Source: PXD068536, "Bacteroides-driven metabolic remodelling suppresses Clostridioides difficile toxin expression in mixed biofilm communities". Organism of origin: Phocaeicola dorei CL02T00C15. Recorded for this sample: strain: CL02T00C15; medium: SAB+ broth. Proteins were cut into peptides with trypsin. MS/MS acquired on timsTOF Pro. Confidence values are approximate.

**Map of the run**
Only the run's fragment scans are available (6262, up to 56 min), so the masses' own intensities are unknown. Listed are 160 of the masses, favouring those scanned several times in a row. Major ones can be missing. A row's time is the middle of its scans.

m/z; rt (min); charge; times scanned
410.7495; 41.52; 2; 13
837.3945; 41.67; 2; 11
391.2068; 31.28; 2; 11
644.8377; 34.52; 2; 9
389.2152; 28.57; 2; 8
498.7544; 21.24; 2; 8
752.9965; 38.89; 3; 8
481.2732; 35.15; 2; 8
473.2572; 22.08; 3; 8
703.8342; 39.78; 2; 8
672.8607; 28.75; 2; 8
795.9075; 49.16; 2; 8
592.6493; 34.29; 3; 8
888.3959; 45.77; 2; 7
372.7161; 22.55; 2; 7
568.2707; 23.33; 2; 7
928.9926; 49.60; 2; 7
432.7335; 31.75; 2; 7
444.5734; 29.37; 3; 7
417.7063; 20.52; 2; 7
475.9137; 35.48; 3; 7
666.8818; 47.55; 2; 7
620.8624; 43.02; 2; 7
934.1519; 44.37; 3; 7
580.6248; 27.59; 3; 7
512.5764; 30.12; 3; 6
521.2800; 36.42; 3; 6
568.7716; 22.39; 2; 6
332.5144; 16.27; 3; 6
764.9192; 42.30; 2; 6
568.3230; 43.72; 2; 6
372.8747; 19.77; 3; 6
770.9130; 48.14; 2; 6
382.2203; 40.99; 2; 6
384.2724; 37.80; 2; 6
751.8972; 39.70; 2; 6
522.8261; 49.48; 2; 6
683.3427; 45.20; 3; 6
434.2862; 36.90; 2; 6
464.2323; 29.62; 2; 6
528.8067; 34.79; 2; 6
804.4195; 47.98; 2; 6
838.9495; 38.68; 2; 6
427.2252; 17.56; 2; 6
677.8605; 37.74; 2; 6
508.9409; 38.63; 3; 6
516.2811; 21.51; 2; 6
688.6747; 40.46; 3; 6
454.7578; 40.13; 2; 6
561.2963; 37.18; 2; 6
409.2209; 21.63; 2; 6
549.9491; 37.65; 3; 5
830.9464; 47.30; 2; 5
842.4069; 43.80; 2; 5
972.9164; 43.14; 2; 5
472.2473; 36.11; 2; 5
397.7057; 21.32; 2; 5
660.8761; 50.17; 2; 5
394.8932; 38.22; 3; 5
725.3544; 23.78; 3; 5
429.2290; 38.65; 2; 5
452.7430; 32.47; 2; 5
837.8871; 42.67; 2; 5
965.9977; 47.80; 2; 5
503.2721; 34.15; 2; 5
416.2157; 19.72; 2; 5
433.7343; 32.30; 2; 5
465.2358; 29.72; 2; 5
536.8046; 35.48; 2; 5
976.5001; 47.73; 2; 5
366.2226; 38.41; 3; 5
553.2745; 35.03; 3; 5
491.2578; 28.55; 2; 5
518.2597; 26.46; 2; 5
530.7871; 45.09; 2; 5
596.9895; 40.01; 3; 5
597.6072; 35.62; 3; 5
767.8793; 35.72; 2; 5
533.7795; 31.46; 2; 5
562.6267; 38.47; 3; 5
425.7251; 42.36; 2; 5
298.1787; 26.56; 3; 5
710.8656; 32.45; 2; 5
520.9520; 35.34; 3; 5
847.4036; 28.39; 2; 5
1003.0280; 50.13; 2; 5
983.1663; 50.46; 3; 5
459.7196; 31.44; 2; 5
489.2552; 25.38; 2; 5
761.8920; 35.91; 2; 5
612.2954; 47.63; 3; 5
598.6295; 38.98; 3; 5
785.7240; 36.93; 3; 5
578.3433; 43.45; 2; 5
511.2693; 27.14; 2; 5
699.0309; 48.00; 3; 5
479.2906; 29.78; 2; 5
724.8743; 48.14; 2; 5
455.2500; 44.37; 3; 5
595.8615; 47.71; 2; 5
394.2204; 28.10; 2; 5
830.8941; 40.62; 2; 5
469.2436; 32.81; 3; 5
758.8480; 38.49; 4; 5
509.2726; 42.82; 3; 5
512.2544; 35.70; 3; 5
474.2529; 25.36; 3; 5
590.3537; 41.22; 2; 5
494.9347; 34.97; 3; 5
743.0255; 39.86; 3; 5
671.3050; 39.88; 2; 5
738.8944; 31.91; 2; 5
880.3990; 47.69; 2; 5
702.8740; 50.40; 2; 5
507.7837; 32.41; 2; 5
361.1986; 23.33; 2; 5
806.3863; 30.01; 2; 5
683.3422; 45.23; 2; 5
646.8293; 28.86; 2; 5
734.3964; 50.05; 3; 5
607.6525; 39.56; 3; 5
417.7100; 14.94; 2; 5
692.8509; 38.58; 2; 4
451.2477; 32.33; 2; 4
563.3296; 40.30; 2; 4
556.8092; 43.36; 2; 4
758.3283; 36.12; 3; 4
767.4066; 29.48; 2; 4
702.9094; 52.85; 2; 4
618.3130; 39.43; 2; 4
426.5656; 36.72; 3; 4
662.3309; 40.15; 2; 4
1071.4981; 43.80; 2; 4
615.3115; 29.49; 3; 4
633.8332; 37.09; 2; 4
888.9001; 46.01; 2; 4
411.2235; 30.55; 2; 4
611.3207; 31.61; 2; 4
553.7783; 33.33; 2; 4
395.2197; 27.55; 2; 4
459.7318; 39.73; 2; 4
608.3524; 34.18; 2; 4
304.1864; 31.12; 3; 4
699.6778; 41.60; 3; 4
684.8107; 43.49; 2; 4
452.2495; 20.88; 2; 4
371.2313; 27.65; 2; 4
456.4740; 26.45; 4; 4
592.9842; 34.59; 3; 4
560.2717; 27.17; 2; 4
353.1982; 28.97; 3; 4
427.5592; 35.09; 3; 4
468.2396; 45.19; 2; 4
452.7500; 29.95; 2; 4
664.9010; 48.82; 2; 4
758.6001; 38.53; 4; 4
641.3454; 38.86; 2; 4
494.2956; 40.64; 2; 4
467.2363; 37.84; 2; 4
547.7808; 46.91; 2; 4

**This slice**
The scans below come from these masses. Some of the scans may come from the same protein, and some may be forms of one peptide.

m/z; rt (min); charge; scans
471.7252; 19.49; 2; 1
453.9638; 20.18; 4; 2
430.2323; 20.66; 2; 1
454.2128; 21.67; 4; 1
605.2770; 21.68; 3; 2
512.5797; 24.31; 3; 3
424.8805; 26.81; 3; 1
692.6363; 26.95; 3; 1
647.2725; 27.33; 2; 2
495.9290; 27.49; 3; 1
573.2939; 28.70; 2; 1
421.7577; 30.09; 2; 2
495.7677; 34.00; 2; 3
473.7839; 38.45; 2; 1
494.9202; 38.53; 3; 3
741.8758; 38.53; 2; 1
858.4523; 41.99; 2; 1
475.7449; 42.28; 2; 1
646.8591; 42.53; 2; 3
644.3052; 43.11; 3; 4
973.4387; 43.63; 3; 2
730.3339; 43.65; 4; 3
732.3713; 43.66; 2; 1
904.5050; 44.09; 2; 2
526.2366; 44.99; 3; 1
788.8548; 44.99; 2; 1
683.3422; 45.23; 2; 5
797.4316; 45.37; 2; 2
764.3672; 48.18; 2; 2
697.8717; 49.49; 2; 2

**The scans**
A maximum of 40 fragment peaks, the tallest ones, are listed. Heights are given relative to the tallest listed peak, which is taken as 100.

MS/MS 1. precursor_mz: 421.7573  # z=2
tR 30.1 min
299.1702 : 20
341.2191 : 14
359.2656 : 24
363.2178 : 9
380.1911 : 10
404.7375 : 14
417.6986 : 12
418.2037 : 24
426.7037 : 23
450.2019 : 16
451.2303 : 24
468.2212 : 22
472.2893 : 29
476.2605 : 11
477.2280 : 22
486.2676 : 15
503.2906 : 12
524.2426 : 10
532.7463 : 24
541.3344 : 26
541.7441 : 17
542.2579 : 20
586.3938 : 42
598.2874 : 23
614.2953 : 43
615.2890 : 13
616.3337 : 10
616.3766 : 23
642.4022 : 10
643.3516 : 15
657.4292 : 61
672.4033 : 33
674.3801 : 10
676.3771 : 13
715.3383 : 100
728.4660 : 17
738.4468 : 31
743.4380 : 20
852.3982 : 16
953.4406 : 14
Proposed sequence: NAANILVK, moderate
Protein: Rhodanese-like domain-containing protein (E1J06_25535, A0AAX2QVN7), if the peptide is right
Annotation: [(359.2656, "y3"), (586.3938, "y5"), (657.4292, "y6"), (728.4660, "y7")]

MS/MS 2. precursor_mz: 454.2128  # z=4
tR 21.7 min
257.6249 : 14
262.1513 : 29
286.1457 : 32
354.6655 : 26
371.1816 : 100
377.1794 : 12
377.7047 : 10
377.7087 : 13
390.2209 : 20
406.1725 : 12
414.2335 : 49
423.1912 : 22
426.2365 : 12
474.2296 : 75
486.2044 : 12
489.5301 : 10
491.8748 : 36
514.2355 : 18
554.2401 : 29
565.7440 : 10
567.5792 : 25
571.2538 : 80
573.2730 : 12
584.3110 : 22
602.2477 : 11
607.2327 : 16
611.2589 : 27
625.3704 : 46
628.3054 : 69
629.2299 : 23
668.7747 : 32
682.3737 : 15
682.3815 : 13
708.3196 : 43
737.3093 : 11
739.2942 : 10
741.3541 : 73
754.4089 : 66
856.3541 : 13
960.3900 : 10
Proposed sequence: INIHNNFDHHGHDSR at M+1, low; or INIHN[+0.9840]NFDHHGHDSR, low; or INIHNN[+0.9840]FDHHGHDSR, very low
Protein: DUF4625 domain-containing protein (KSU80_09380, A0AB35C652)
Annotation (first sequence): [(257.6249, "y4²⁺"), (262.1513, "y2"), (354.6655, "y6²⁺"), (377.1794, "y3"), (423.1912, "y7²⁺"), (514.2355, "y4"), (554.2401, "y9²⁺"), (571.2538, "y5"), (602.2477, "y10-H2O²⁺"), (611.2589, "y10²⁺"), (708.3196, "y6"), (960.3900, "y8")]

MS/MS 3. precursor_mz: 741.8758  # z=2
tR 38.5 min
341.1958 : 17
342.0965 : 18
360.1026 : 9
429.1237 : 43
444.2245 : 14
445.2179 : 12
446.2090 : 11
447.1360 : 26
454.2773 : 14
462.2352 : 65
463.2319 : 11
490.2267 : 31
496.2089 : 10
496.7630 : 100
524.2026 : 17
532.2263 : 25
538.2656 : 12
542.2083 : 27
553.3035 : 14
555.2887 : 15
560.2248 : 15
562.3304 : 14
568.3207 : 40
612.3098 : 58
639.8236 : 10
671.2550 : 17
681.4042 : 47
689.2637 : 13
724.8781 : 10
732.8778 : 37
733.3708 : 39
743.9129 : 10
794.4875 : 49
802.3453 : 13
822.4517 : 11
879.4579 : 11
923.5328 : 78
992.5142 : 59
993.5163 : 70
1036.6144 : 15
Proposed sequence: EDDSIEIINIHGK, very high
Protein: DNA-binding response regulator (CE91St7_00160, A0AA37KC78)
Annotation: [(341.1958, "y3"), (342.0965, "b3-H2O"), (360.1026, "b3"), (429.1237, "b4-H2O"), (447.1360, "b4"), (454.2773, "y4"), (532.2263, "a5"), (542.2083, "b5-H2O"), (560.2248, "b5"), (562.3304, "y10²⁺"), (568.3207, "y5"), (671.2550, "b6-H2O"), (681.4042, "y6"), (689.2637, "b6"), (732.8778, "precursor-H2O²⁺"), (794.4875, "y7"), (802.3453, "b7"), (923.5328, "y8"), (1036.6144, "y9")]

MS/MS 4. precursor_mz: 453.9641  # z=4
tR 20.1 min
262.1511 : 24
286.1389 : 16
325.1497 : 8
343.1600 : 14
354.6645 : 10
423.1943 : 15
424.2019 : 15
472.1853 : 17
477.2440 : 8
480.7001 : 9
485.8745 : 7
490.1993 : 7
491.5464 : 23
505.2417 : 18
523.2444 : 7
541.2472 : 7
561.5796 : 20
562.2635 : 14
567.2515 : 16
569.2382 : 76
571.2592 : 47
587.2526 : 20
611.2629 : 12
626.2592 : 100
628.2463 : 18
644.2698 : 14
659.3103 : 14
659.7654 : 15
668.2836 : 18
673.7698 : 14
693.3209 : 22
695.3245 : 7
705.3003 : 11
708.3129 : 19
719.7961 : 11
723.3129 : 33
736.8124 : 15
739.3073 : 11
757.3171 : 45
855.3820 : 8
Proposed sequence: INIHNNFDHHGHDSR, very high
Protein: DUF4625 domain-containing protein (KSU80_09380, A0AB35C652)
Annotation: [(262.1511, "y2"), (354.6645, "y6²⁺"), (423.1943, "y7²⁺"), (472.1853, "y8-NH3²⁺"), (480.7001, "y8²⁺"), (491.5464, "y12³⁺"), (567.2515, "y14³⁺"), (571.2592, "y5"), (611.2629, "y10²⁺"), (659.7654, "y11-NH3²⁺"), (668.2836, "y11²⁺"), (708.3129, "y6"), (736.8124, "y12²⁺")]

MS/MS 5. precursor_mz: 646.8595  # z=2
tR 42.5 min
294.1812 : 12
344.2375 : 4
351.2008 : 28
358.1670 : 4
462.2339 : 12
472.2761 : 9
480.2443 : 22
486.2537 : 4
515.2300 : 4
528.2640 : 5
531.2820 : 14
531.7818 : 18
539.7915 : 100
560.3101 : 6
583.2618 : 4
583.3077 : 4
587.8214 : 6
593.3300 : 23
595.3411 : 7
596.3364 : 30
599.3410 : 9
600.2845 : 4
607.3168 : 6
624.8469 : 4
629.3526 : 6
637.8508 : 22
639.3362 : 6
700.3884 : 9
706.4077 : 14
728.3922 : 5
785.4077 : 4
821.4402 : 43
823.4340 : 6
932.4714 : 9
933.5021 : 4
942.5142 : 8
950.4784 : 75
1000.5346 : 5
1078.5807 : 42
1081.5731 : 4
Proposed sequence: TLKEDILEGFK, very high
Protein: DNA-binding response regulator (CE91St7_00160, A0AA37KC78)
Annotation: [(294.1812, "y2"), (351.2008, "y3"), (462.2339, "y4-H2O"), (472.2761, "b4"), (480.2443, "y4"), (486.2537, "int. LKED"), (531.2820, "y9-NH3²⁺"), (531.7818, "y9-NH3²⁺ iso1"), (539.7915, "y9²⁺"), (587.8214, "y10-NH3²⁺"), (593.3300, "y5"), (596.3364, "y10²⁺"), (637.8508, "precursor-H2O²⁺"), (700.3884, "b6"), (706.4077, "y6"), (821.4402, "y7"), (932.4714, "y8-H2O"), (942.5142, "b8"), (950.4784, "y8"), (1078.5807, "y9")]

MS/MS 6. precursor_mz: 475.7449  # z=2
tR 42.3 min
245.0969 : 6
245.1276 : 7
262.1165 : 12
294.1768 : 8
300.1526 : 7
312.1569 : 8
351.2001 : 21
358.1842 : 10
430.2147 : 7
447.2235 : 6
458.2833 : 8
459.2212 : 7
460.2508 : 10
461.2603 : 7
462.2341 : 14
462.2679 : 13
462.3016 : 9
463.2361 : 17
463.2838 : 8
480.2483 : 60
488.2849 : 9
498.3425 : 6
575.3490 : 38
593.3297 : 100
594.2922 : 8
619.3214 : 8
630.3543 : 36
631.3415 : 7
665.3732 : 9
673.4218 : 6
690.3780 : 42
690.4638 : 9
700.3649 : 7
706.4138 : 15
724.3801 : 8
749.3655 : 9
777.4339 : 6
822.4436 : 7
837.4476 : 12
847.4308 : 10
Compared with scan 5, the neutral mass is about 342.23 Da lighter. Recurring here: scan 5's y2, y3, y4, y5 and y6.
Proposed sequence: EDILEGFK, very high
Protein: DNA-binding response regulator (CE91St7_00160, A0AA37KC78)
Annotation: [(294.1768, "y2"), (351.2001, "y3"), (447.2235, "int. LEGF"), (462.2341, "y4-H2O"), (480.2483, "y4"), (593.3297, "y5"), (706.4138, "y6")]

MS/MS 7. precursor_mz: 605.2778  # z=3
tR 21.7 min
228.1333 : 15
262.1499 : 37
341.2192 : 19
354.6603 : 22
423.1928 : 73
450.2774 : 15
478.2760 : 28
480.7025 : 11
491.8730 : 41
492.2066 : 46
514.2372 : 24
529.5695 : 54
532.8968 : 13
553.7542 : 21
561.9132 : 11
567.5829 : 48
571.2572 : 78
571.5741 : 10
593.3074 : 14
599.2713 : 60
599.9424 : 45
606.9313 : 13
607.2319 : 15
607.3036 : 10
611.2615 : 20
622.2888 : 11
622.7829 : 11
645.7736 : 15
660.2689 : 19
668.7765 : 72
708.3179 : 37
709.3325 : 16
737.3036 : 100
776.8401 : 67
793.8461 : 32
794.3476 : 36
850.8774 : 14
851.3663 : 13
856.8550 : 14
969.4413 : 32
Against scan 4, this peptide measures about 0.98 Da heavier. The peaks in common include that scan's y2, y5, y6, y6²⁺, y7²⁺, y8²⁺ and y10²⁺. Shifted by that mass, divided by the ion's charge: scan 4's y11²⁺ to 668.7765, y12²⁺ to 737.3036, y12³⁺ to 491.8730, y14³⁺ to 567.5829.
Proposed sequence: INIHN[+0.9840]NFDHHGHDSR, very high
Protein: DUF4625 domain-containing protein (KSU80_09380, A0AB35C652)
Annotation: [(228.1333, "b2"), (262.1499, "y2"), (341.2192, "b3"), (354.6603, "y6²⁺"), (423.1928, "y7²⁺"), (478.2760, "b4"), (480.7025, "y8²⁺"), (491.8730, "y12³⁺"), (492.2066, "y12³⁺ iso1"), (514.2372, "y4"), (529.5695, "y13³⁺"), (553.7542, "b9²⁺"), (567.5829, "y14³⁺"), (571.2572, "y5"), (593.3074, "b5"), (599.2713, "precursor-H2O³⁺"), (611.2615, "y10²⁺"), (622.2888, "b10²⁺"), (660.2689, "y11-NH3²⁺"), (668.7765, "y11²⁺"), (708.3179, "y6"), (737.3036, "y12²⁺"), (776.8401, "b13²⁺"), (793.8461, "y13²⁺"), (794.3476, "y13²⁺ iso1"), (850.8774, "y14²⁺"), (969.4413, "b8")]

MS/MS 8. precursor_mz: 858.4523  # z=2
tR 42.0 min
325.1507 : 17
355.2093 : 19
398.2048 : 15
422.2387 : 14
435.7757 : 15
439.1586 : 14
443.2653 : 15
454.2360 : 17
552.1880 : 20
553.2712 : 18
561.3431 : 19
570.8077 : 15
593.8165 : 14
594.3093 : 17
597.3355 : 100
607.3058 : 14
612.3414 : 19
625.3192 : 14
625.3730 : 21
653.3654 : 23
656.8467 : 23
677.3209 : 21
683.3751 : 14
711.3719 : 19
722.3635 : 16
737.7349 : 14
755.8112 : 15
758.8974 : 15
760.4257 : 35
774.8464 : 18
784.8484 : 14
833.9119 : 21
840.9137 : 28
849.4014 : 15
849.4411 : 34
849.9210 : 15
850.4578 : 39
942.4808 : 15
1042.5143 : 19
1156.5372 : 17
Proposed sequence: IISFVNTTENPPVER, high
Protein: V-type ATP synthase subunit B (DWW04_23160, A0A412YRZ9)
Annotation: [(443.2653, "b4-H2O"), (597.3355, "y5"), (711.3719, "y6"), (849.4411, "precursor-H2O²⁺"), (1042.5143, "y9"), (1156.5372, "y10")]

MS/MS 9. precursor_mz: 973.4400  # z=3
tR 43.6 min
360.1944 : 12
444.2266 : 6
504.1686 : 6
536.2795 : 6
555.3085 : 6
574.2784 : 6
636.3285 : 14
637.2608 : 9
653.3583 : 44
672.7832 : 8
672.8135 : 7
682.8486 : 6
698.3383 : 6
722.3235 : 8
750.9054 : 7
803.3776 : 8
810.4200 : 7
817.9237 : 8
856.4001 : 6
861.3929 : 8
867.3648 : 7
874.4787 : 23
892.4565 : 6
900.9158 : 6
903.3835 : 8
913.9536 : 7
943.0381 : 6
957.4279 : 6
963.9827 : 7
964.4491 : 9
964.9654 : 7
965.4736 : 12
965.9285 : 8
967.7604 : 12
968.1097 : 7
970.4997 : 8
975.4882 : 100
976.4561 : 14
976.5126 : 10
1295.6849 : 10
Proposed sequence: NNYEHENMVAAAVITDTHETSEWTR, low
Protein: PCMD domain-containing protein (RVH45_19965, A0AAE4LX53), if the peptide is right
Annotation: [(444.2266, "y3-H2O"), (504.1686, "b4-NH3"), (637.2608, "b11²⁺"), (672.7832, "b12²⁺"), (722.3235, "b13²⁺"), (967.7604, "precursor-NH3³⁺")]

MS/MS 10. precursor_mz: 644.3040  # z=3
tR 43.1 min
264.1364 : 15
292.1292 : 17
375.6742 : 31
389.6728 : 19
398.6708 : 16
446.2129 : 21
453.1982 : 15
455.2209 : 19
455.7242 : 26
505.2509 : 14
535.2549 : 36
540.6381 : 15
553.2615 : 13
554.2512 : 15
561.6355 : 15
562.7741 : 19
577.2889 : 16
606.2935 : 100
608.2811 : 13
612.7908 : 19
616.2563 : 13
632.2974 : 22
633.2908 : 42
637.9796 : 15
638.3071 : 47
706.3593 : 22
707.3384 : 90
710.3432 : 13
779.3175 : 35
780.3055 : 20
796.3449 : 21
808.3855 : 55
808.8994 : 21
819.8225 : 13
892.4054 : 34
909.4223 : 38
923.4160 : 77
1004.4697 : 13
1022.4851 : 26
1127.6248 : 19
Proposed sequence: QYGHFYLVDTTAMDAAK, very high
Protein: Large ribosomal subunit protein uL10 (rplJ, A0A076J1Z0)
Annotation: [(264.1364, "a2"), (292.1292, "b2"), (389.6728, "b6-H2O²⁺"), (398.6708, "b6²⁺"), (446.2129, "b7-H2O²⁺"), (453.1982, "y9-H2O²⁺"), (455.2209, "b7²⁺"), (535.2549, "y5"), (553.2615, "b9-H2O²⁺"), (606.2935, "y6"), (612.7908, "b10²⁺"), (616.2563, "b5-NH3"), (638.3071, "precursor-H2O³⁺"), (707.3384, "y7"), (779.3175, "b6-NH3"), (796.3449, "b6"), (808.3855, "y8"), (892.4054, "b7-NH3"), (909.4223, "b7"), (923.4160, "y9"), (1004.4697, "y10-H2O"), (1022.4851, "y10")]

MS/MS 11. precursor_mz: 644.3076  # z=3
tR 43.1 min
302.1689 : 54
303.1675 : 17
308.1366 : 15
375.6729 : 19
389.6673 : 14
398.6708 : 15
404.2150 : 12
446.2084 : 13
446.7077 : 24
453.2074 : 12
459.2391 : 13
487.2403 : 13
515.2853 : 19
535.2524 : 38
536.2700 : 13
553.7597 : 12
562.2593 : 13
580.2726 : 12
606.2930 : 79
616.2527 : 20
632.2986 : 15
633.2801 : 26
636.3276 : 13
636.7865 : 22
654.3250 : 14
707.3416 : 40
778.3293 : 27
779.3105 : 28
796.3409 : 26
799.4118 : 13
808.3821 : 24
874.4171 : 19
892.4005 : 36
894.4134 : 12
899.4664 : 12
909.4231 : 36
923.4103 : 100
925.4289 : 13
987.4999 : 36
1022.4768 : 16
The same precursor as scan 10 and at about the same time. Recurring here: that scan's b6²⁺, b7, y5, y6, y7, y8, y9 and y10.
Proposed sequence: QYGHFYLVDTTAMDAAK, very high
Protein: Large ribosomal subunit protein uL10 (rplJ, A0A076J1Z0)
Annotation: [(308.1366, "b5-H2O²⁺"), (389.6673, "b6-H2O²⁺"), (398.6708, "b6²⁺"), (404.2150, "y4"), (446.2084, "b7-H2O²⁺"), (446.7077, "b7-NH3²⁺"), (453.2074, "y9-H2O²⁺"), (535.2524, "y5"), (553.7597, "b9-NH3²⁺"), (562.2593, "b9²⁺"), (606.2930, "y6"), (616.2527, "b5-NH3"), (633.2801, "b5"), (707.3416, "y7"), (778.3293, "b6-H2O"), (779.3105, "b6-NH3"), (796.3409, "b6"), (808.3821, "y8"), (892.4005, "b7-NH3"), (909.4231, "b7"), (923.4103, "y9"), (1022.4768, "y10")]

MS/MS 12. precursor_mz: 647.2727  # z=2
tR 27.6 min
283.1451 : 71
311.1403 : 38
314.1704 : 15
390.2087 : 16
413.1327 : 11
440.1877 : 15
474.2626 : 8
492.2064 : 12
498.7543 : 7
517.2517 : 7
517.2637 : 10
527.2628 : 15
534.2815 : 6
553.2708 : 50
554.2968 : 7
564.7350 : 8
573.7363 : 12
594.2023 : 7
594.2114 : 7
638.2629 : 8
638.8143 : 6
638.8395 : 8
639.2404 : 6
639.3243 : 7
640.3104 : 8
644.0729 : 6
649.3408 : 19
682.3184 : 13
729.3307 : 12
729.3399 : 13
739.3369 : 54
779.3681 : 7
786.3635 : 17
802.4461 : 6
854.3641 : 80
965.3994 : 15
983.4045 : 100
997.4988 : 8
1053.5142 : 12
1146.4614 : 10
Proposed sequence: FYEN[+0.9840]GEYTNR, very high
Protein: PCMD domain-containing protein (RVH45_19965, A0AAE4LX53)
Annotation: [(283.1451, "a2"), (311.1403, "b2"), (390.2087, "y3"), (440.1877, "b3"), (492.2064, "y8²⁺"), (553.2708, "y4"), (564.7350, "y9-H2O²⁺"), (573.7363, "y9²⁺"), (594.2114, "b5-H2O"), (638.2629, "precursor-H2O²⁺"), (682.3184, "y5"), (739.3369, "y6"), (854.3641, "y7"), (965.3994, "y8-H2O"), (983.4045, "y8"), (1146.4614, "y9")]

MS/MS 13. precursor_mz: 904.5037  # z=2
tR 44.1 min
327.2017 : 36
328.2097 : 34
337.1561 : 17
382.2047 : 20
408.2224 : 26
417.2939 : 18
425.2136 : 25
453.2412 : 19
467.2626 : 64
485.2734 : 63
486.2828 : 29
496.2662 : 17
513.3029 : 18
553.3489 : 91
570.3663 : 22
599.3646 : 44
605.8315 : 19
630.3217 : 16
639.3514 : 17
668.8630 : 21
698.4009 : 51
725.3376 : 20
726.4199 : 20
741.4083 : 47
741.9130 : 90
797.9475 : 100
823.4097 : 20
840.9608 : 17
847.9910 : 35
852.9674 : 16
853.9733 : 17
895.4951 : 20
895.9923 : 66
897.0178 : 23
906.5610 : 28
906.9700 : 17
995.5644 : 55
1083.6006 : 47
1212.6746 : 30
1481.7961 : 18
Proposed sequence: NVISALQSGGNTIHGVLK, high
Protein: Large ribosomal subunit protein uL10 (rplJ, A0A076J1Z0)
Annotation: [(327.2017, "b3"), (467.2626, "b5-H2O"), (485.2734, "b5"), (553.3489, "y5"), (605.8315, "y12²⁺"), (726.4199, "b7"), (741.4083, "y15²⁺"), (797.9475, "y16²⁺"), (895.4951, "precursor-H2O²⁺"), (895.9923, "precursor-NH3²⁺"), (995.5644, "y10"), (1481.7961, "y15")]

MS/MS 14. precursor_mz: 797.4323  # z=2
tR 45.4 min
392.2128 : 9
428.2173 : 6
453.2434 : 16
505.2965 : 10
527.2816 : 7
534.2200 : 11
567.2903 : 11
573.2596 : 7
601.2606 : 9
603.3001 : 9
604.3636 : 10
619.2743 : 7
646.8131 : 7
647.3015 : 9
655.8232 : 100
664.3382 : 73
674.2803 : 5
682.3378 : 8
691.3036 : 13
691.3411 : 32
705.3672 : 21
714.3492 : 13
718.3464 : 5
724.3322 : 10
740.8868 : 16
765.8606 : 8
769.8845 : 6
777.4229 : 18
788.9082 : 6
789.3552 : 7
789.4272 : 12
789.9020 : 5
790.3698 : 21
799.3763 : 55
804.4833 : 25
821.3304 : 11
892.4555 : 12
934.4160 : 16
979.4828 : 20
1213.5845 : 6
Proposed sequence: LAN[+0.9840]GGYNVSIVLSASK, moderate; or LANGGYN[+0.9840]VSIVLSASK, very low
The site of the modification is ambiguous.
Protein: PCMD domain-containing protein (RVH45_19965, A0AAE4LX53)
Annotation (first sequence): [(392.2128, "y4"), (505.2965, "y5"), (604.3636, "y6"), (674.2803, "b7-NH3"), (691.3036, "b7"), (705.3672, "y14²⁺"), (740.8868, "y15²⁺"), (788.9082, "precursor-NH3²⁺"), (790.3698, "b8"), (804.4833, "y8")]

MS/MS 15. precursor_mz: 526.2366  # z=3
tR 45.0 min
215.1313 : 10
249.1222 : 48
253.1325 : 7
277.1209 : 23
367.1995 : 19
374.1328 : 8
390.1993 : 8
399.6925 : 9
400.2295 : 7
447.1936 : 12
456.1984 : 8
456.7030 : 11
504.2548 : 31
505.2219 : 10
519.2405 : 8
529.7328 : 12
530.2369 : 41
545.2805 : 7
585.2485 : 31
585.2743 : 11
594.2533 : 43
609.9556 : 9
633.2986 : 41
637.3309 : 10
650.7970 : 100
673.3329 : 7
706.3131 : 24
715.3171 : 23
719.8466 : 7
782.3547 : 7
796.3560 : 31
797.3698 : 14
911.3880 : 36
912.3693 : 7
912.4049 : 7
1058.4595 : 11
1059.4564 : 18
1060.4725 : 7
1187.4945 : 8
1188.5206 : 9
Proposed sequence: FELEFDYEHYGK, very high
Protein: PCMD domain-containing protein (RVH45_19965, A0AAE4LX53)
Annotation: [(249.1222, "a2"), (277.1209, "b2"), (367.1995, "y3"), (390.1993, "b3"), (447.1936, "y7-H2O²⁺"), (456.1984, "y7²⁺"), (504.2548, "y4"), (519.2405, "b4"), (529.7328, "y8²⁺"), (585.2485, "y9-H2O²⁺"), (594.2533, "y9²⁺"), (633.2986, "y5"), (650.7970, "y10²⁺"), (706.3131, "y11-H2O²⁺"), (715.3171, "y11²⁺"), (796.3560, "y6"), (911.3880, "y7"), (1058.4595, "y8"), (1187.4945, "y9")]

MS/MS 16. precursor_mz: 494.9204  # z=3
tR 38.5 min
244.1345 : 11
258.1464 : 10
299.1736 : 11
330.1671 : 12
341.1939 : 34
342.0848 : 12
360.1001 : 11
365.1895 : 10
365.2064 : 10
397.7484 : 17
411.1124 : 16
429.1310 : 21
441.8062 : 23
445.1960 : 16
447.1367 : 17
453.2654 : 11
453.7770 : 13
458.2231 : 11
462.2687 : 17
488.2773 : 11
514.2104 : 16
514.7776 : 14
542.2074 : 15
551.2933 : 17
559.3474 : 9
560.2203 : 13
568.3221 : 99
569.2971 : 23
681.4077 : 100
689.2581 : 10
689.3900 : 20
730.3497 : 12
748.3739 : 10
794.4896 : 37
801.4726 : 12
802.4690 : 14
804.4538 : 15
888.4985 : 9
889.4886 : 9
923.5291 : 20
Same neutral mass as scan 3, at another charge and at about the same time. The peaks in common include scan 3's b4, b5, b6, y3, y5, y6, y7 and y8.
Proposed sequence: EDDSIEIINIHGK, very high
Protein: DNA-binding response regulator (CE91St7_00160, A0AA37KC78)
Annotation: [(330.1671, "int. SIE"), (341.1939, "y3"), (360.1001, "b3"), (397.7484, "y7²⁺"), (429.1310, "b4-H2O"), (445.1960, "int. DSIE"), (447.1367, "b4"), (453.2654, "y8-H2O²⁺"), (462.2687, "y8²⁺"), (542.2074, "b5-H2O"), (551.2933, "y5-NH3"), (560.2203, "b5"), (568.3221, "y5"), (681.4077, "y6"), (689.2581, "b6"), (794.4896, "y7"), (923.5291, "y8")]

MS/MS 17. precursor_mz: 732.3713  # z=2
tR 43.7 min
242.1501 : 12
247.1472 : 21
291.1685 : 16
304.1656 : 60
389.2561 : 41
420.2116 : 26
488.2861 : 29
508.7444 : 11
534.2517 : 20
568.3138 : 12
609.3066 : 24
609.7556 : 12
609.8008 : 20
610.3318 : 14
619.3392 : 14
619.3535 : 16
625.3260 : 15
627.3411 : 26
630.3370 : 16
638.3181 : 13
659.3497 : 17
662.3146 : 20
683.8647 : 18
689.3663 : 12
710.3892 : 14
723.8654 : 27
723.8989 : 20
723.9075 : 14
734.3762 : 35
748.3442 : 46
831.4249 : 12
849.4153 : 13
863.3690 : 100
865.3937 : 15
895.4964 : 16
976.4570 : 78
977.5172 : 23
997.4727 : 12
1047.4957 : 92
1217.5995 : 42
Proposed sequence: FVGLALDDVNESGK, very high
Protein: Flavodoxin (fldA, A0A076INL0)
Annotation: [(242.1501, "int. GLA"), (247.1472, "b2"), (291.1685, "y3"), (304.1656, "b3"), (420.2116, "y4"), (488.2861, "b5"), (534.2517, "y5"), (609.3066, "y12²⁺"), (723.8654, "precursor-NH3²⁺"), (748.3442, "y7"), (831.4249, "b8"), (863.3690, "y8"), (976.4570, "y9"), (1047.4957, "y10"), (1217.5995, "y12")]

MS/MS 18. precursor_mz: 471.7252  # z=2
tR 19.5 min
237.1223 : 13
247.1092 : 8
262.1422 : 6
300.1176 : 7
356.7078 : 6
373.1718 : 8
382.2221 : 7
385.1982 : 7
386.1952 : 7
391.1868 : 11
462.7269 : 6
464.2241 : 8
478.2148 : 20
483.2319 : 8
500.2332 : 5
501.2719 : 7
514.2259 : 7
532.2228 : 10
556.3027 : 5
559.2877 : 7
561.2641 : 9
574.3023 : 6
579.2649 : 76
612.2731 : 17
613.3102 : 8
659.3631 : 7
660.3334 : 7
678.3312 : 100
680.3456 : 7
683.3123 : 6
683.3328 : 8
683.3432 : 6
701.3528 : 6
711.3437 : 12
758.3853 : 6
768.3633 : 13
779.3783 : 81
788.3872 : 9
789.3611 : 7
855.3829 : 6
Proposed sequence: YTVTSEDK, very high
Protein: PCMD domain-containing protein (RVH45_19965, A0AAE4LX53)
Annotation: [(237.1223, "a2"), (247.1092, "b2-H2O"), (262.1422, "y2"), (373.1718, "y3-H2O"), (391.1868, "y3"), (462.7269, "precursor-H2O²⁺"), (478.2148, "y4"), (579.2649, "y5"), (678.3312, "y6"), (779.3783, "y7")]

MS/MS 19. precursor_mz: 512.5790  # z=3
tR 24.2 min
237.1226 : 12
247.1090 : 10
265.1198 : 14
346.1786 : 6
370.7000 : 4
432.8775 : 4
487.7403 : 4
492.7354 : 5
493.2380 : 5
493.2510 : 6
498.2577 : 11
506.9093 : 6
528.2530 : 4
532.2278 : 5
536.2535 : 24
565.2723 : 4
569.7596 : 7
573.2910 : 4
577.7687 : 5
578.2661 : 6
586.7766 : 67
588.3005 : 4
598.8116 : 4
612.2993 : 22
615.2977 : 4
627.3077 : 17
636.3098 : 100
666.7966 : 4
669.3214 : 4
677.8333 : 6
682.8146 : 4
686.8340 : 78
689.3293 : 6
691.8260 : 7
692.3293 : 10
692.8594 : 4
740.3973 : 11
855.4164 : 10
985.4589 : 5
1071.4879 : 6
Proposed sequence: YTVTSEDKNWHR, very high
Protein: PCMD domain-containing protein (RVH45_19965, A0AAE4LX53)
Annotation: [(237.1226, "a2"), (247.1090, "b2-H2O"), (265.1198, "b2"), (346.1786, "b3-H2O"), (370.7000, "y5²⁺"), (492.7354, "y7²⁺"), (493.2380, "y7²⁺ iso1"), (498.2577, "y3"), (506.9093, "precursor-NH3³⁺"), (536.2535, "y8²⁺"), (577.7687, "y9-H2O²⁺"), (578.2661, "y9-NH3²⁺"), (586.7766, "y9²⁺"), (612.2993, "y4"), (627.3077, "y10-H2O²⁺"), (636.3098, "y10²⁺"), (677.8333, "y11-H2O²⁺"), (686.8340, "y11²⁺"), (740.3973, "y5"), (855.4164, "y6"), (1071.4879, "y8")]

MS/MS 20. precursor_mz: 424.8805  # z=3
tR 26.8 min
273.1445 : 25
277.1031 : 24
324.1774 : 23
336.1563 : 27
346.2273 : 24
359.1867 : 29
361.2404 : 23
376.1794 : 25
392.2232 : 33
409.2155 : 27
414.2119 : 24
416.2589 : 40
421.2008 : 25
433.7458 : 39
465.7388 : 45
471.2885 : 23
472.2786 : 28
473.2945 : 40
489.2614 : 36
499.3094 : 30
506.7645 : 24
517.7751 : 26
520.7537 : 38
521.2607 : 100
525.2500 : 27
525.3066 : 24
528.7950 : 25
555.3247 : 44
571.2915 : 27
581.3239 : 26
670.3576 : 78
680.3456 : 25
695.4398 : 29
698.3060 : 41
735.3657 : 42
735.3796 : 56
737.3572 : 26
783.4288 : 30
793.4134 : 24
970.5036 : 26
Proposed sequence: DVQM[+15.9949]LDGHITK, very high
Protein: PCMD domain-containing protein (RVH45_19965, A0AAE4LX53)
Annotation: [(361.2404, "y3"), (392.2232, "y7²⁺"), (465.7388, "y8²⁺"), (520.7537, "y9-H2O²⁺"), (521.2607, "y9-NH3²⁺"), (555.3247, "y5"), (670.3576, "y6"), (783.4288, "y7")]

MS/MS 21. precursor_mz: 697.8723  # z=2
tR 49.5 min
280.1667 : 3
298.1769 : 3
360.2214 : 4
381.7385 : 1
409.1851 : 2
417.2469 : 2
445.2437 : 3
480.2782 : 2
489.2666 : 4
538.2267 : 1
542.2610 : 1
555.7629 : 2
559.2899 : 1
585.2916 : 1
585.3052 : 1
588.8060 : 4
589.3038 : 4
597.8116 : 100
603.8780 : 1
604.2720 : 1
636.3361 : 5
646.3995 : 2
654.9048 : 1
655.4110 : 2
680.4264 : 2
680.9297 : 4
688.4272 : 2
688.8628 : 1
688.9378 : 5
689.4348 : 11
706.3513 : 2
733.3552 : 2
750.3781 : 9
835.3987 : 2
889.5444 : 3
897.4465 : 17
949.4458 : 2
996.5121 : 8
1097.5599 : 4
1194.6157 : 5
Proposed sequence: SIPTVFNFENVK, very high
Protein: PCMD domain-containing protein (RVH45_19965, A0AAE4LX53)
Annotation: [(280.1667, "b3-H2O"), (298.1769, "b3"), (360.2214, "y3"), (409.1851, "int. FNF"), (445.2437, "int. PTVF"), (480.2782, "b5-H2O"), (489.2666, "y4"), (538.2267, "int. FNFE"), (559.2899, "int. PTVFN"), (588.8060, "y10-H2O²⁺"), (589.3038, "y10-NH3²⁺"), (597.8116, "y10²⁺"), (636.3361, "y5"), (688.8628, "precursor-H2O²⁺"), (706.3513, "int. PTVFNF"), (733.3552, "y6-NH3"), (750.3781, "y6"), (897.4465, "y7"), (996.5121, "y8"), (1097.5599, "y9"), (1194.6157, "y10")]

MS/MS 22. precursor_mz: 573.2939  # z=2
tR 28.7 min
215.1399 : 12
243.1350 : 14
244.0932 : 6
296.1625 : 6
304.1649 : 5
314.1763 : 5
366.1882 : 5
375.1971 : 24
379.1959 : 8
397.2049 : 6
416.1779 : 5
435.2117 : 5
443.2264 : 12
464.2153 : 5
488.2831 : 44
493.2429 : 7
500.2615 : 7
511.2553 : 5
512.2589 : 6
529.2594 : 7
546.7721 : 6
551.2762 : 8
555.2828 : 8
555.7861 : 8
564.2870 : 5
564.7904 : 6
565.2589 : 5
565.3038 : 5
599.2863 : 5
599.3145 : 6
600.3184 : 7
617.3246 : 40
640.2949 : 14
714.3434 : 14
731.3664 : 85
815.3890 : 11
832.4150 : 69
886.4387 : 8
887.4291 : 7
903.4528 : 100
Proposed sequence: EIATNELAER, very high
Protein: Large ribosomal subunit protein uL29 (rpmC, A0A076IXF3)
Annotation: [(215.1399, "a2"), (243.1350, "b2"), (244.0932, "int. NE"), (296.1625, "b3-H2O"), (304.1649, "y2"), (314.1763, "b3"), (366.1882, "y6²⁺"), (375.1971, "y3"), (397.2049, "b4-H2O"), (416.1779, "int. ATNE"), (443.2264, "y8-H2O²⁺"), (488.2831, "y4"), (500.2615, "y9-NH3²⁺"), (511.2553, "b5-H2O"), (529.2594, "b5"), (564.2870, "precursor-H2O²⁺"), (564.7904, "precursor-H2O²⁺ iso1"), (599.3145, "y5-H2O"), (617.3246, "y5"), (640.2949, "b6-H2O"), (714.3434, "y6-NH3"), (731.3664, "y6"), (815.3890, "y7-NH3"), (832.4150, "y7"), (886.4387, "y8-NH3"), (903.4528, "y8")]

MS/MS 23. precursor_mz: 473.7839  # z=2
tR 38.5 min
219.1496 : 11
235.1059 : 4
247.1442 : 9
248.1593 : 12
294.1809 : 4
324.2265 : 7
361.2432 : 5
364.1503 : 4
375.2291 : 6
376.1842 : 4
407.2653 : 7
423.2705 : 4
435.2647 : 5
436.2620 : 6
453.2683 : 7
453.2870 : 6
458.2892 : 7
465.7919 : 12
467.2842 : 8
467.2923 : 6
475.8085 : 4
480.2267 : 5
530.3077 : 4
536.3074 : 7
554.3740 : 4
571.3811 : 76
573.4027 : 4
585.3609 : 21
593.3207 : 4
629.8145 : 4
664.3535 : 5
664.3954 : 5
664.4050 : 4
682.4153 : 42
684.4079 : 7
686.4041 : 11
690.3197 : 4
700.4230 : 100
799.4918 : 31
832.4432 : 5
Proposed sequence: FVEPLITK, very high
Protein: Large ribosomal subunit protein bL17 (rplQ, A0A076IUF5)
Annotation: [(219.1496, "a2"), (247.1442, "b2"), (248.1593, "y2"), (324.2265, "int. PLI"), (361.2432, "y3"), (376.1842, "b3"), (453.2683, "int. EPLI"), (571.3811, "y5"), (682.4153, "y6-H2O"), (700.4230, "y6"), (799.4918, "y7")]

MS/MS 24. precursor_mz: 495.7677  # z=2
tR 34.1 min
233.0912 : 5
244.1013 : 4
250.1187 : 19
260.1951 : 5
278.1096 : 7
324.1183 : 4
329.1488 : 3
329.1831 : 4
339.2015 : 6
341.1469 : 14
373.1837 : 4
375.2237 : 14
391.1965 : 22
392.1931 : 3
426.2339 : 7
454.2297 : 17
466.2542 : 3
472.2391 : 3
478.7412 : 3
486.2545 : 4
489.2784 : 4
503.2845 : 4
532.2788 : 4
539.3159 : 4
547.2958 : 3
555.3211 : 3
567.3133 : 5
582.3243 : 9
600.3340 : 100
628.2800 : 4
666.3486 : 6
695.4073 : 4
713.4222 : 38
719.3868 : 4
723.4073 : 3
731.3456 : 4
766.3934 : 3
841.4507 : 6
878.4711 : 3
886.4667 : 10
Proposed sequence: NYLPQDLK, very high
Protein: Uncharacterized protein (CE91St7_21450, A0A076J4A7)
Annotation: [(250.1187, "a2"), (260.1951, "y2"), (278.1096, "b2"), (339.2015, "int. LPQ"), (341.1469, "int. PQD"), (373.1837, "b3-H2O"), (375.2237, "y3"), (391.1965, "b3"), (454.2297, "int. LPQD"), (486.2545, "y4-NH3"), (503.2845, "y4"), (582.3243, "y5-H2O"), (600.3340, "y5"), (695.4073, "y6-H2O"), (713.4222, "y6"), (731.3456, "b6")]

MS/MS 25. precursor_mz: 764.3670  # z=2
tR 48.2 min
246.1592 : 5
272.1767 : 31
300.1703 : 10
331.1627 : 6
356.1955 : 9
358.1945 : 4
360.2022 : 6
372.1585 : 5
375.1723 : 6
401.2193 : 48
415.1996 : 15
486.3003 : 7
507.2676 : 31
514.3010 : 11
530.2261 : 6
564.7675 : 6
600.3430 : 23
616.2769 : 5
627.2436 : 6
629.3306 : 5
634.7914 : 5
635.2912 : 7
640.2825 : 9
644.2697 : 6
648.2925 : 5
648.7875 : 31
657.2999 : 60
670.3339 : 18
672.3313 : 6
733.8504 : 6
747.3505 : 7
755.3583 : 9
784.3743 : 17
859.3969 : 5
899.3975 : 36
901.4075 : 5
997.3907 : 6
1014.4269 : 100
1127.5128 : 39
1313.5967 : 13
Proposed sequence: TIWIDDNYFNAR, very high
Protein: DNA-binding response regulator (CE91St7_00160, A0AA37KC78)
Annotation: [(246.1592, "y2"), (272.1767, "int. IW-CO"), (300.1703, "int. IW"), (360.2022, "y3"), (401.2193, "b3"), (415.1996, "int. WID"), (507.2676, "y4"), (514.3010, "b4"), (530.2261, "int. WIDD"), (629.3306, "b5"), (648.2925, "y10-H2O²⁺"), (648.7875, "y10-NH3²⁺"), (657.2999, "y10²⁺"), (670.3339, "y5"), (755.3583, "precursor-H2O²⁺"), (784.3743, "y6"), (899.3975, "y7"), (997.3907, "y8-NH3"), (1014.4269, "y8"), (1127.5128, "y9"), (1313.5967, "y10")]

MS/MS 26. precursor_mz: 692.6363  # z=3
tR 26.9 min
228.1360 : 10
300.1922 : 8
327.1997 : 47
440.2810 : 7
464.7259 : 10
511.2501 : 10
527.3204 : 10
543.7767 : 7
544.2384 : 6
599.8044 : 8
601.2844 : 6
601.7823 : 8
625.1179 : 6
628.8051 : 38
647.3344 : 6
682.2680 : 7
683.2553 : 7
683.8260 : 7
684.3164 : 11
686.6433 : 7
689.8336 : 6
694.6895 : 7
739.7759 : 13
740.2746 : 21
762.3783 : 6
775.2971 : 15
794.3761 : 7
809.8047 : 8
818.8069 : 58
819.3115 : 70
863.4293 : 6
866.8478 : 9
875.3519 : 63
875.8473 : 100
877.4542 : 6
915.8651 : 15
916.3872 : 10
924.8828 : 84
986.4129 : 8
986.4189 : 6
Proposed sequence: NIVLSADGGTETEHDHDHE, high
Protein: DUF4625 domain-containing protein (KSU80_09380, A0AB35C652)
Annotation: [(228.1360, "b2"), (300.1922, "int. VLS"), (327.1997, "b3"), (440.2810, "b4"), (527.3204, "b5"), (682.2680, "y12²⁺"), (686.6433, "precursor-H2O³⁺"), (739.7759, "y13²⁺"), (740.2746, "y13²⁺ iso1"), (775.2971, "y14²⁺"), (809.8047, "y15-H2O²⁺"), (818.8069, "y15²⁺"), (819.3115, "y15²⁺ iso1"), (875.3519, "y16²⁺"), (875.8473, "y16²⁺ iso1"), (915.8651, "y17-H2O²⁺"), (924.8828, "y17²⁺")]

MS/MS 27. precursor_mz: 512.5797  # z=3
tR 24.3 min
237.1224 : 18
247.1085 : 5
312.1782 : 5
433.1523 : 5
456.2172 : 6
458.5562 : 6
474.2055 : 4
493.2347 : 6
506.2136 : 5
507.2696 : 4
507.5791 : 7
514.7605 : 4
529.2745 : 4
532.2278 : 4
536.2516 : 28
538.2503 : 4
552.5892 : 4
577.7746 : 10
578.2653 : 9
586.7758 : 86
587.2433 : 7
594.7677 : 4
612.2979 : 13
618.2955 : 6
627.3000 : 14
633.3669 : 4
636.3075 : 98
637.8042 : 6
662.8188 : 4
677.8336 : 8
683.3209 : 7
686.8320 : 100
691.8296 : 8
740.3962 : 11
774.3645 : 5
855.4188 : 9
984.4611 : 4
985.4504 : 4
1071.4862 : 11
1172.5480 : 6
The same precursor as scan 19 and at about the same time. The peaks in common include that scan's y4, y5, y6, y8, y8²⁺, y9²⁺, y10²⁺ and y11²⁺.
Proposed sequence: YTVTSEDKNWHR, very high
Protein: PCMD domain-containing protein (RVH45_19965, A0AAE4LX53)
Annotation: [(237.1224, "a2"), (247.1085, "b2-H2O"), (312.1782, "y2"), (433.1523, "int. TSED"), (536.2516, "y8²⁺"), (577.7746, "y9-H2O²⁺"), (578.2653, "y9-NH3²⁺"), (586.7758, "y9²⁺"), (612.2979, "y4"), (627.3000, "y10-H2O²⁺"), (636.3075, "y10²⁺"), (677.8336, "y11-H2O²⁺"), (686.8320, "y11²⁺"), (740.3962, "y5"), (855.4188, "y6"), (984.4611, "y7"), (1071.4862, "y8"), (1172.5480, "y9")]

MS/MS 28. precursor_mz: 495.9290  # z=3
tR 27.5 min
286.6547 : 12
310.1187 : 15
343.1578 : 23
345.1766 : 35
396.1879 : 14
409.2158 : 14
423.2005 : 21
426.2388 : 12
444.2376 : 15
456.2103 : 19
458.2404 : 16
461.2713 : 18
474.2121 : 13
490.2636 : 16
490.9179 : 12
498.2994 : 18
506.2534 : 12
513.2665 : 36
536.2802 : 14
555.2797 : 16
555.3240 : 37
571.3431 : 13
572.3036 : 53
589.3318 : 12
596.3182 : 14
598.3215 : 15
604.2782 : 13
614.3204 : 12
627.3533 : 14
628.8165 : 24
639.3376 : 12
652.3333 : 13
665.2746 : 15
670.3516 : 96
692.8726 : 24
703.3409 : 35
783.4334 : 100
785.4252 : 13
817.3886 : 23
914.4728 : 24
Relative to scan 20, the neutral mass is about 213.15 Da heavier. Recurring here: that scan's y5, y6 and y7.
Proposed sequence: TKDVQMLDGHITK, very high
Protein: PCMD domain-containing protein (RVH45_19965, A0AAE4LX53)
Annotation: [(286.6547, "b5²⁺"), (343.1578, "int. DVQ"), (345.1766, "b3"), (409.2158, "int. GHIT"), (423.2005, "int. LDGH"), (426.2388, "b4-H2O"), (444.2376, "b4"), (498.2994, "y4"), (555.2797, "b5-NH3"), (555.3240, "y5"), (572.3036, "b5"), (628.8165, "y11²⁺"), (652.3333, "y6-H2O"), (670.3516, "y6"), (692.8726, "y12²⁺"), (703.3409, "b6"), (783.4334, "y7"), (914.4728, "y8")]

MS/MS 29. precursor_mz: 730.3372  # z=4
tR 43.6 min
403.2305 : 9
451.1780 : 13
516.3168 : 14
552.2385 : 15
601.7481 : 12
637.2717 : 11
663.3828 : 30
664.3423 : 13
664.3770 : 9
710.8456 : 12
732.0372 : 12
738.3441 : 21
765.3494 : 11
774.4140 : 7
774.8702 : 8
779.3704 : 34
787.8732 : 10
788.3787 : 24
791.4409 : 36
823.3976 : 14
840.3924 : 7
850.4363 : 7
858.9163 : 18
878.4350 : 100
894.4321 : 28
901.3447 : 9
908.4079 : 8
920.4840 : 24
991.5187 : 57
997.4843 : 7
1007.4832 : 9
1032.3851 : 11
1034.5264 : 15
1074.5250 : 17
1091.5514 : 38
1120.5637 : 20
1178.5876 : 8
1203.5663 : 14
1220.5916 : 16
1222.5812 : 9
Proposed sequence: NNYEHENMVAAAVITDTHETSEWTR, high
Protein: PCMD domain-containing protein (RVH45_19965, A0AAE4LX53)
Annotation: [(451.1780, "b7²⁺"), (601.7481, "b10²⁺"), (637.2717, "b11²⁺"), (738.3441, "y12²⁺"), (779.3704, "y6"), (787.8732, "y13²⁺"), (823.3976, "y14²⁺"), (858.9163, "y15²⁺"), (894.4321, "y16²⁺"), (901.3447, "b7"), (908.4079, "y7"), (1032.3851, "b8")]

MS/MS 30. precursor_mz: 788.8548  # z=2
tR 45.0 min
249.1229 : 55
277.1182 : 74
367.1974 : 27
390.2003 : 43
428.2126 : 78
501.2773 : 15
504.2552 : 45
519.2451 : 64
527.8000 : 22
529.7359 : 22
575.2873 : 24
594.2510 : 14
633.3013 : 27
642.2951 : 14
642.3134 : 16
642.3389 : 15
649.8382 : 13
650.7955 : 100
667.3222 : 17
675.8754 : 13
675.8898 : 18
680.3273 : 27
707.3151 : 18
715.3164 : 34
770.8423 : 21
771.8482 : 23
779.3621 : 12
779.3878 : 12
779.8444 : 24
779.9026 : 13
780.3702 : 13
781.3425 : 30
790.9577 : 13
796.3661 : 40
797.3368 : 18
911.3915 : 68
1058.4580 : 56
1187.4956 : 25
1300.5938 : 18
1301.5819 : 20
Same neutral mass as scan 15, at another charge and at about the same time. The peaks in common include that scan's y6, y7, y8, y8²⁺, y9, y9²⁺, y10²⁺ and y11²⁺.
Proposed sequence: FELEFDYEHYGK, very high
Protein: PCMD domain-containing protein (RVH45_19965, A0AAE4LX53)
Annotation: [(249.1229, "a2"), (277.1182, "b2"), (367.1974, "y3"), (390.2003, "b3"), (504.2552, "y4"), (519.2451, "b4"), (529.7359, "y8²⁺"), (594.2510, "y9²⁺"), (633.3013, "y5"), (650.7955, "y10²⁺"), (715.3164, "y11²⁺"), (779.8444, "precursor-H2O²⁺"), (781.3425, "b6"), (796.3661, "y6"), (911.3915, "y7"), (1058.4580, "y8"), (1187.4956, "y9"), (1300.5938, "y10")]

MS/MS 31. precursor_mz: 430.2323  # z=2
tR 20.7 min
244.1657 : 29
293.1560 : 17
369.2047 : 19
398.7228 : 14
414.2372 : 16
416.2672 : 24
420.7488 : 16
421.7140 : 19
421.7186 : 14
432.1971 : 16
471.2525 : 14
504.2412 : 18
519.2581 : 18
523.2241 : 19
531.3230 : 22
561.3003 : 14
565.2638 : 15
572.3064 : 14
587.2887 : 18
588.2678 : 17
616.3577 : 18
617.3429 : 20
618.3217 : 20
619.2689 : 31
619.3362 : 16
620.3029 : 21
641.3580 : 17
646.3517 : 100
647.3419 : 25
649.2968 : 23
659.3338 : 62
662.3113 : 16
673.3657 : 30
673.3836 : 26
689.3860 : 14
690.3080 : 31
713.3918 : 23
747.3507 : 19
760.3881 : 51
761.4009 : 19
Proposed sequence: VSEQLAGR, low
Protein: V-type ATP synthase subunit B (DWW04_23160, A0A412YRZ9), if the peptide is right
Annotation: [(416.2672, "y4"), (421.7186, "precursor-NH3²⁺"), (673.3657, "y6"), (760.3881, "y7")]

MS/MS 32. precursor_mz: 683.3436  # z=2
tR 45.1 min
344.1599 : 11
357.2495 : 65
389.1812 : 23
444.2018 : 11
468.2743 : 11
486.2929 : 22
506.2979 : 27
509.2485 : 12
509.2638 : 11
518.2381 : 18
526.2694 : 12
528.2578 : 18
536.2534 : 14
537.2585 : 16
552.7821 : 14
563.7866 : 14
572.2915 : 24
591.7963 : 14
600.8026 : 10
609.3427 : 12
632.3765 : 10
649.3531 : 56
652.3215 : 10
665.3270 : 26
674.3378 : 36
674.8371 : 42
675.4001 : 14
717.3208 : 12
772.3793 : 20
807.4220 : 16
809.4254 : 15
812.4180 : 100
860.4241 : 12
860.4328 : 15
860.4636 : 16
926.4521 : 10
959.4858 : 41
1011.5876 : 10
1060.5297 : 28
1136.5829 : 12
Proposed sequence: FGTTFYYEPIK, very high
Protein: PCMD domain-containing protein (RVH45_19965, A0AAE4LX53)
Annotation: [(357.2495, "y3"), (389.1812, "b4-H2O"), (468.2743, "y4-H2O"), (486.2929, "y4"), (536.2534, "b5-H2O"), (572.2915, "y9-H2O²⁺"), (600.8026, "y10-H2O²⁺"), (649.3531, "y5"), (674.3378, "precursor-H2O²⁺"), (674.8371, "precursor-H2O²⁺ iso1"), (717.3208, "b6"), (812.4180, "y6"), (959.4858, "y7"), (1060.5297, "y8")]

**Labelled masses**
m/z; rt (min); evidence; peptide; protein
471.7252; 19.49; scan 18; YTVTSEDK; PCMD domain-containing protein (A0AAE4LX53)
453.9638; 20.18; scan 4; INIHNNFDHHGHDSR; DUF4625 domain-containing protein (A0AB35C652)
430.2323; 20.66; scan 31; VSEQLAGR (uncertain); V-type ATP synthase subunit B (A0A412YRZ9), if the peptide is right
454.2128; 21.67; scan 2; INIHNNFDHHGHDSR at M+1 (modification uncertain); DUF4625 domain-containing protein (A0AB35C652)
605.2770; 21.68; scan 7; INIHN[+0.9840]NFDHHGHDSR; DUF4625 domain-containing protein (A0AB35C652)
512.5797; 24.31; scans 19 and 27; YTVTSEDKNWHR; PCMD domain-containing protein (A0AAE4LX53)
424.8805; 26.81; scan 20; DVQM[+15.9949]LDGHITK; PCMD domain-containing protein (A0AAE4LX53)
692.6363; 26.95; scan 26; NIVLSADGGTETEHDHDHE; DUF4625 domain-containing protein (A0AB35C652)
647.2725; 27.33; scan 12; FYEN[+0.9840]GEYTNR; PCMD domain-containing protein (A0AAE4LX53)
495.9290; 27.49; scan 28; TKDVQMLDGHITK; PCMD domain-containing protein (A0AAE4LX53)
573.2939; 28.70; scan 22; EIATNELAER; rpmC
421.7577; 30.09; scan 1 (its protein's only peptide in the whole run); NAANILVK (uncertain); Rhodanese-like domain-containing protein (A0AAX2QVN7), if the peptide is right (rests on one peptide)
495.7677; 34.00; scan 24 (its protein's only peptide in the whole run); NYLPQDLK; Uncharacterized protein (A0A076J4A7) (rests on one peptide)
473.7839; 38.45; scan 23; FVEPLITK; rplQ
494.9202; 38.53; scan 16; EDDSIEIINIHGK; DNA-binding response regulator (A0AA37KC78)
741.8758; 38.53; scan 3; EDDSIEIINIHGK; DNA-binding response regulator (A0AA37KC78)
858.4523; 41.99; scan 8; IISFVNTTENPPVER; V-type ATP synthase subunit B (A0A412YRZ9)
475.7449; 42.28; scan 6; EDILEGFK; DNA-binding response regulator (A0AA37KC78)
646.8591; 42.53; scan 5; TLKEDILEGFK; DNA-binding response regulator (A0AA37KC78)
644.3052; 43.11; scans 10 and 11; QYGHFYLVDTTAMDAAK; rplJ
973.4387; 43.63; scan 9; NNYEHENMVAAAVITDTHETSEWTR (uncertain); PCMD domain-containing protein (A0AAE4LX53), if the peptide is right
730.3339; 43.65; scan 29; NNYEHENMVAAAVITDTHETSEWTR; PCMD domain-containing protein (A0AAE4LX53)
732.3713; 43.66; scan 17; FVGLALDDVNESGK; fldA
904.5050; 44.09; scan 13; NVISALQSGGNTIHGVLK; rplJ
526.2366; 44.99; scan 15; FELEFDYEHYGK; PCMD domain-containing protein (A0AAE4LX53)
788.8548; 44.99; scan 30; FELEFDYEHYGK; PCMD domain-containing protein (A0AAE4LX53)
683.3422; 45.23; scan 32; FGTTFYYEPIK; PCMD domain-containing protein (A0AAE4LX53)
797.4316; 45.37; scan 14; LAN[+0.9840]GGYNVSIVLSASK (site uncertain); PCMD domain-containing protein (A0AAE4LX53)
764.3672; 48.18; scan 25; TIWIDDNYFNAR; DNA-binding response regulator (A0AA37KC78)
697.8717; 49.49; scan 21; SIPTVFNFENVK; PCMD domain-containing protein (A0AAE4LX53)

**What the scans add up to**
- Scans 2, 4, 7 and 26: 2 peptides of DUF4625 domain-containing protein (KSU80_09380, A0AB35C652). These scans cover residues 72-86 and 146-164 of its 164 residues.
- Scans 3, 5, 6, 16 and 25: 4 peptides of DNA-binding response regulator (CE91St7_00160, A0AA37KC78). These scans cover residues 89-99, 187-198 and 213-225 of its 235 residues.
- Scans 10, 11 and 13: 2 peptides of Large ribosomal subunit protein uL10 (rplJ, A0A076J1Z0). These scans cover residues 19-35 and 148-165 of its 172 residues.
- Scans 12, 14, 15, 18, 19, 20, 21, 27, 28, 29, 30 and 32: 10 peptides of PCMD domain-containing protein (RVH45_19965, A0AAE4LX53). These scans cover residues 103-114, 127-138, 238-248, 267-276, 290-339 and 346-361 of its 388 residues. Scan 9 may belong here too.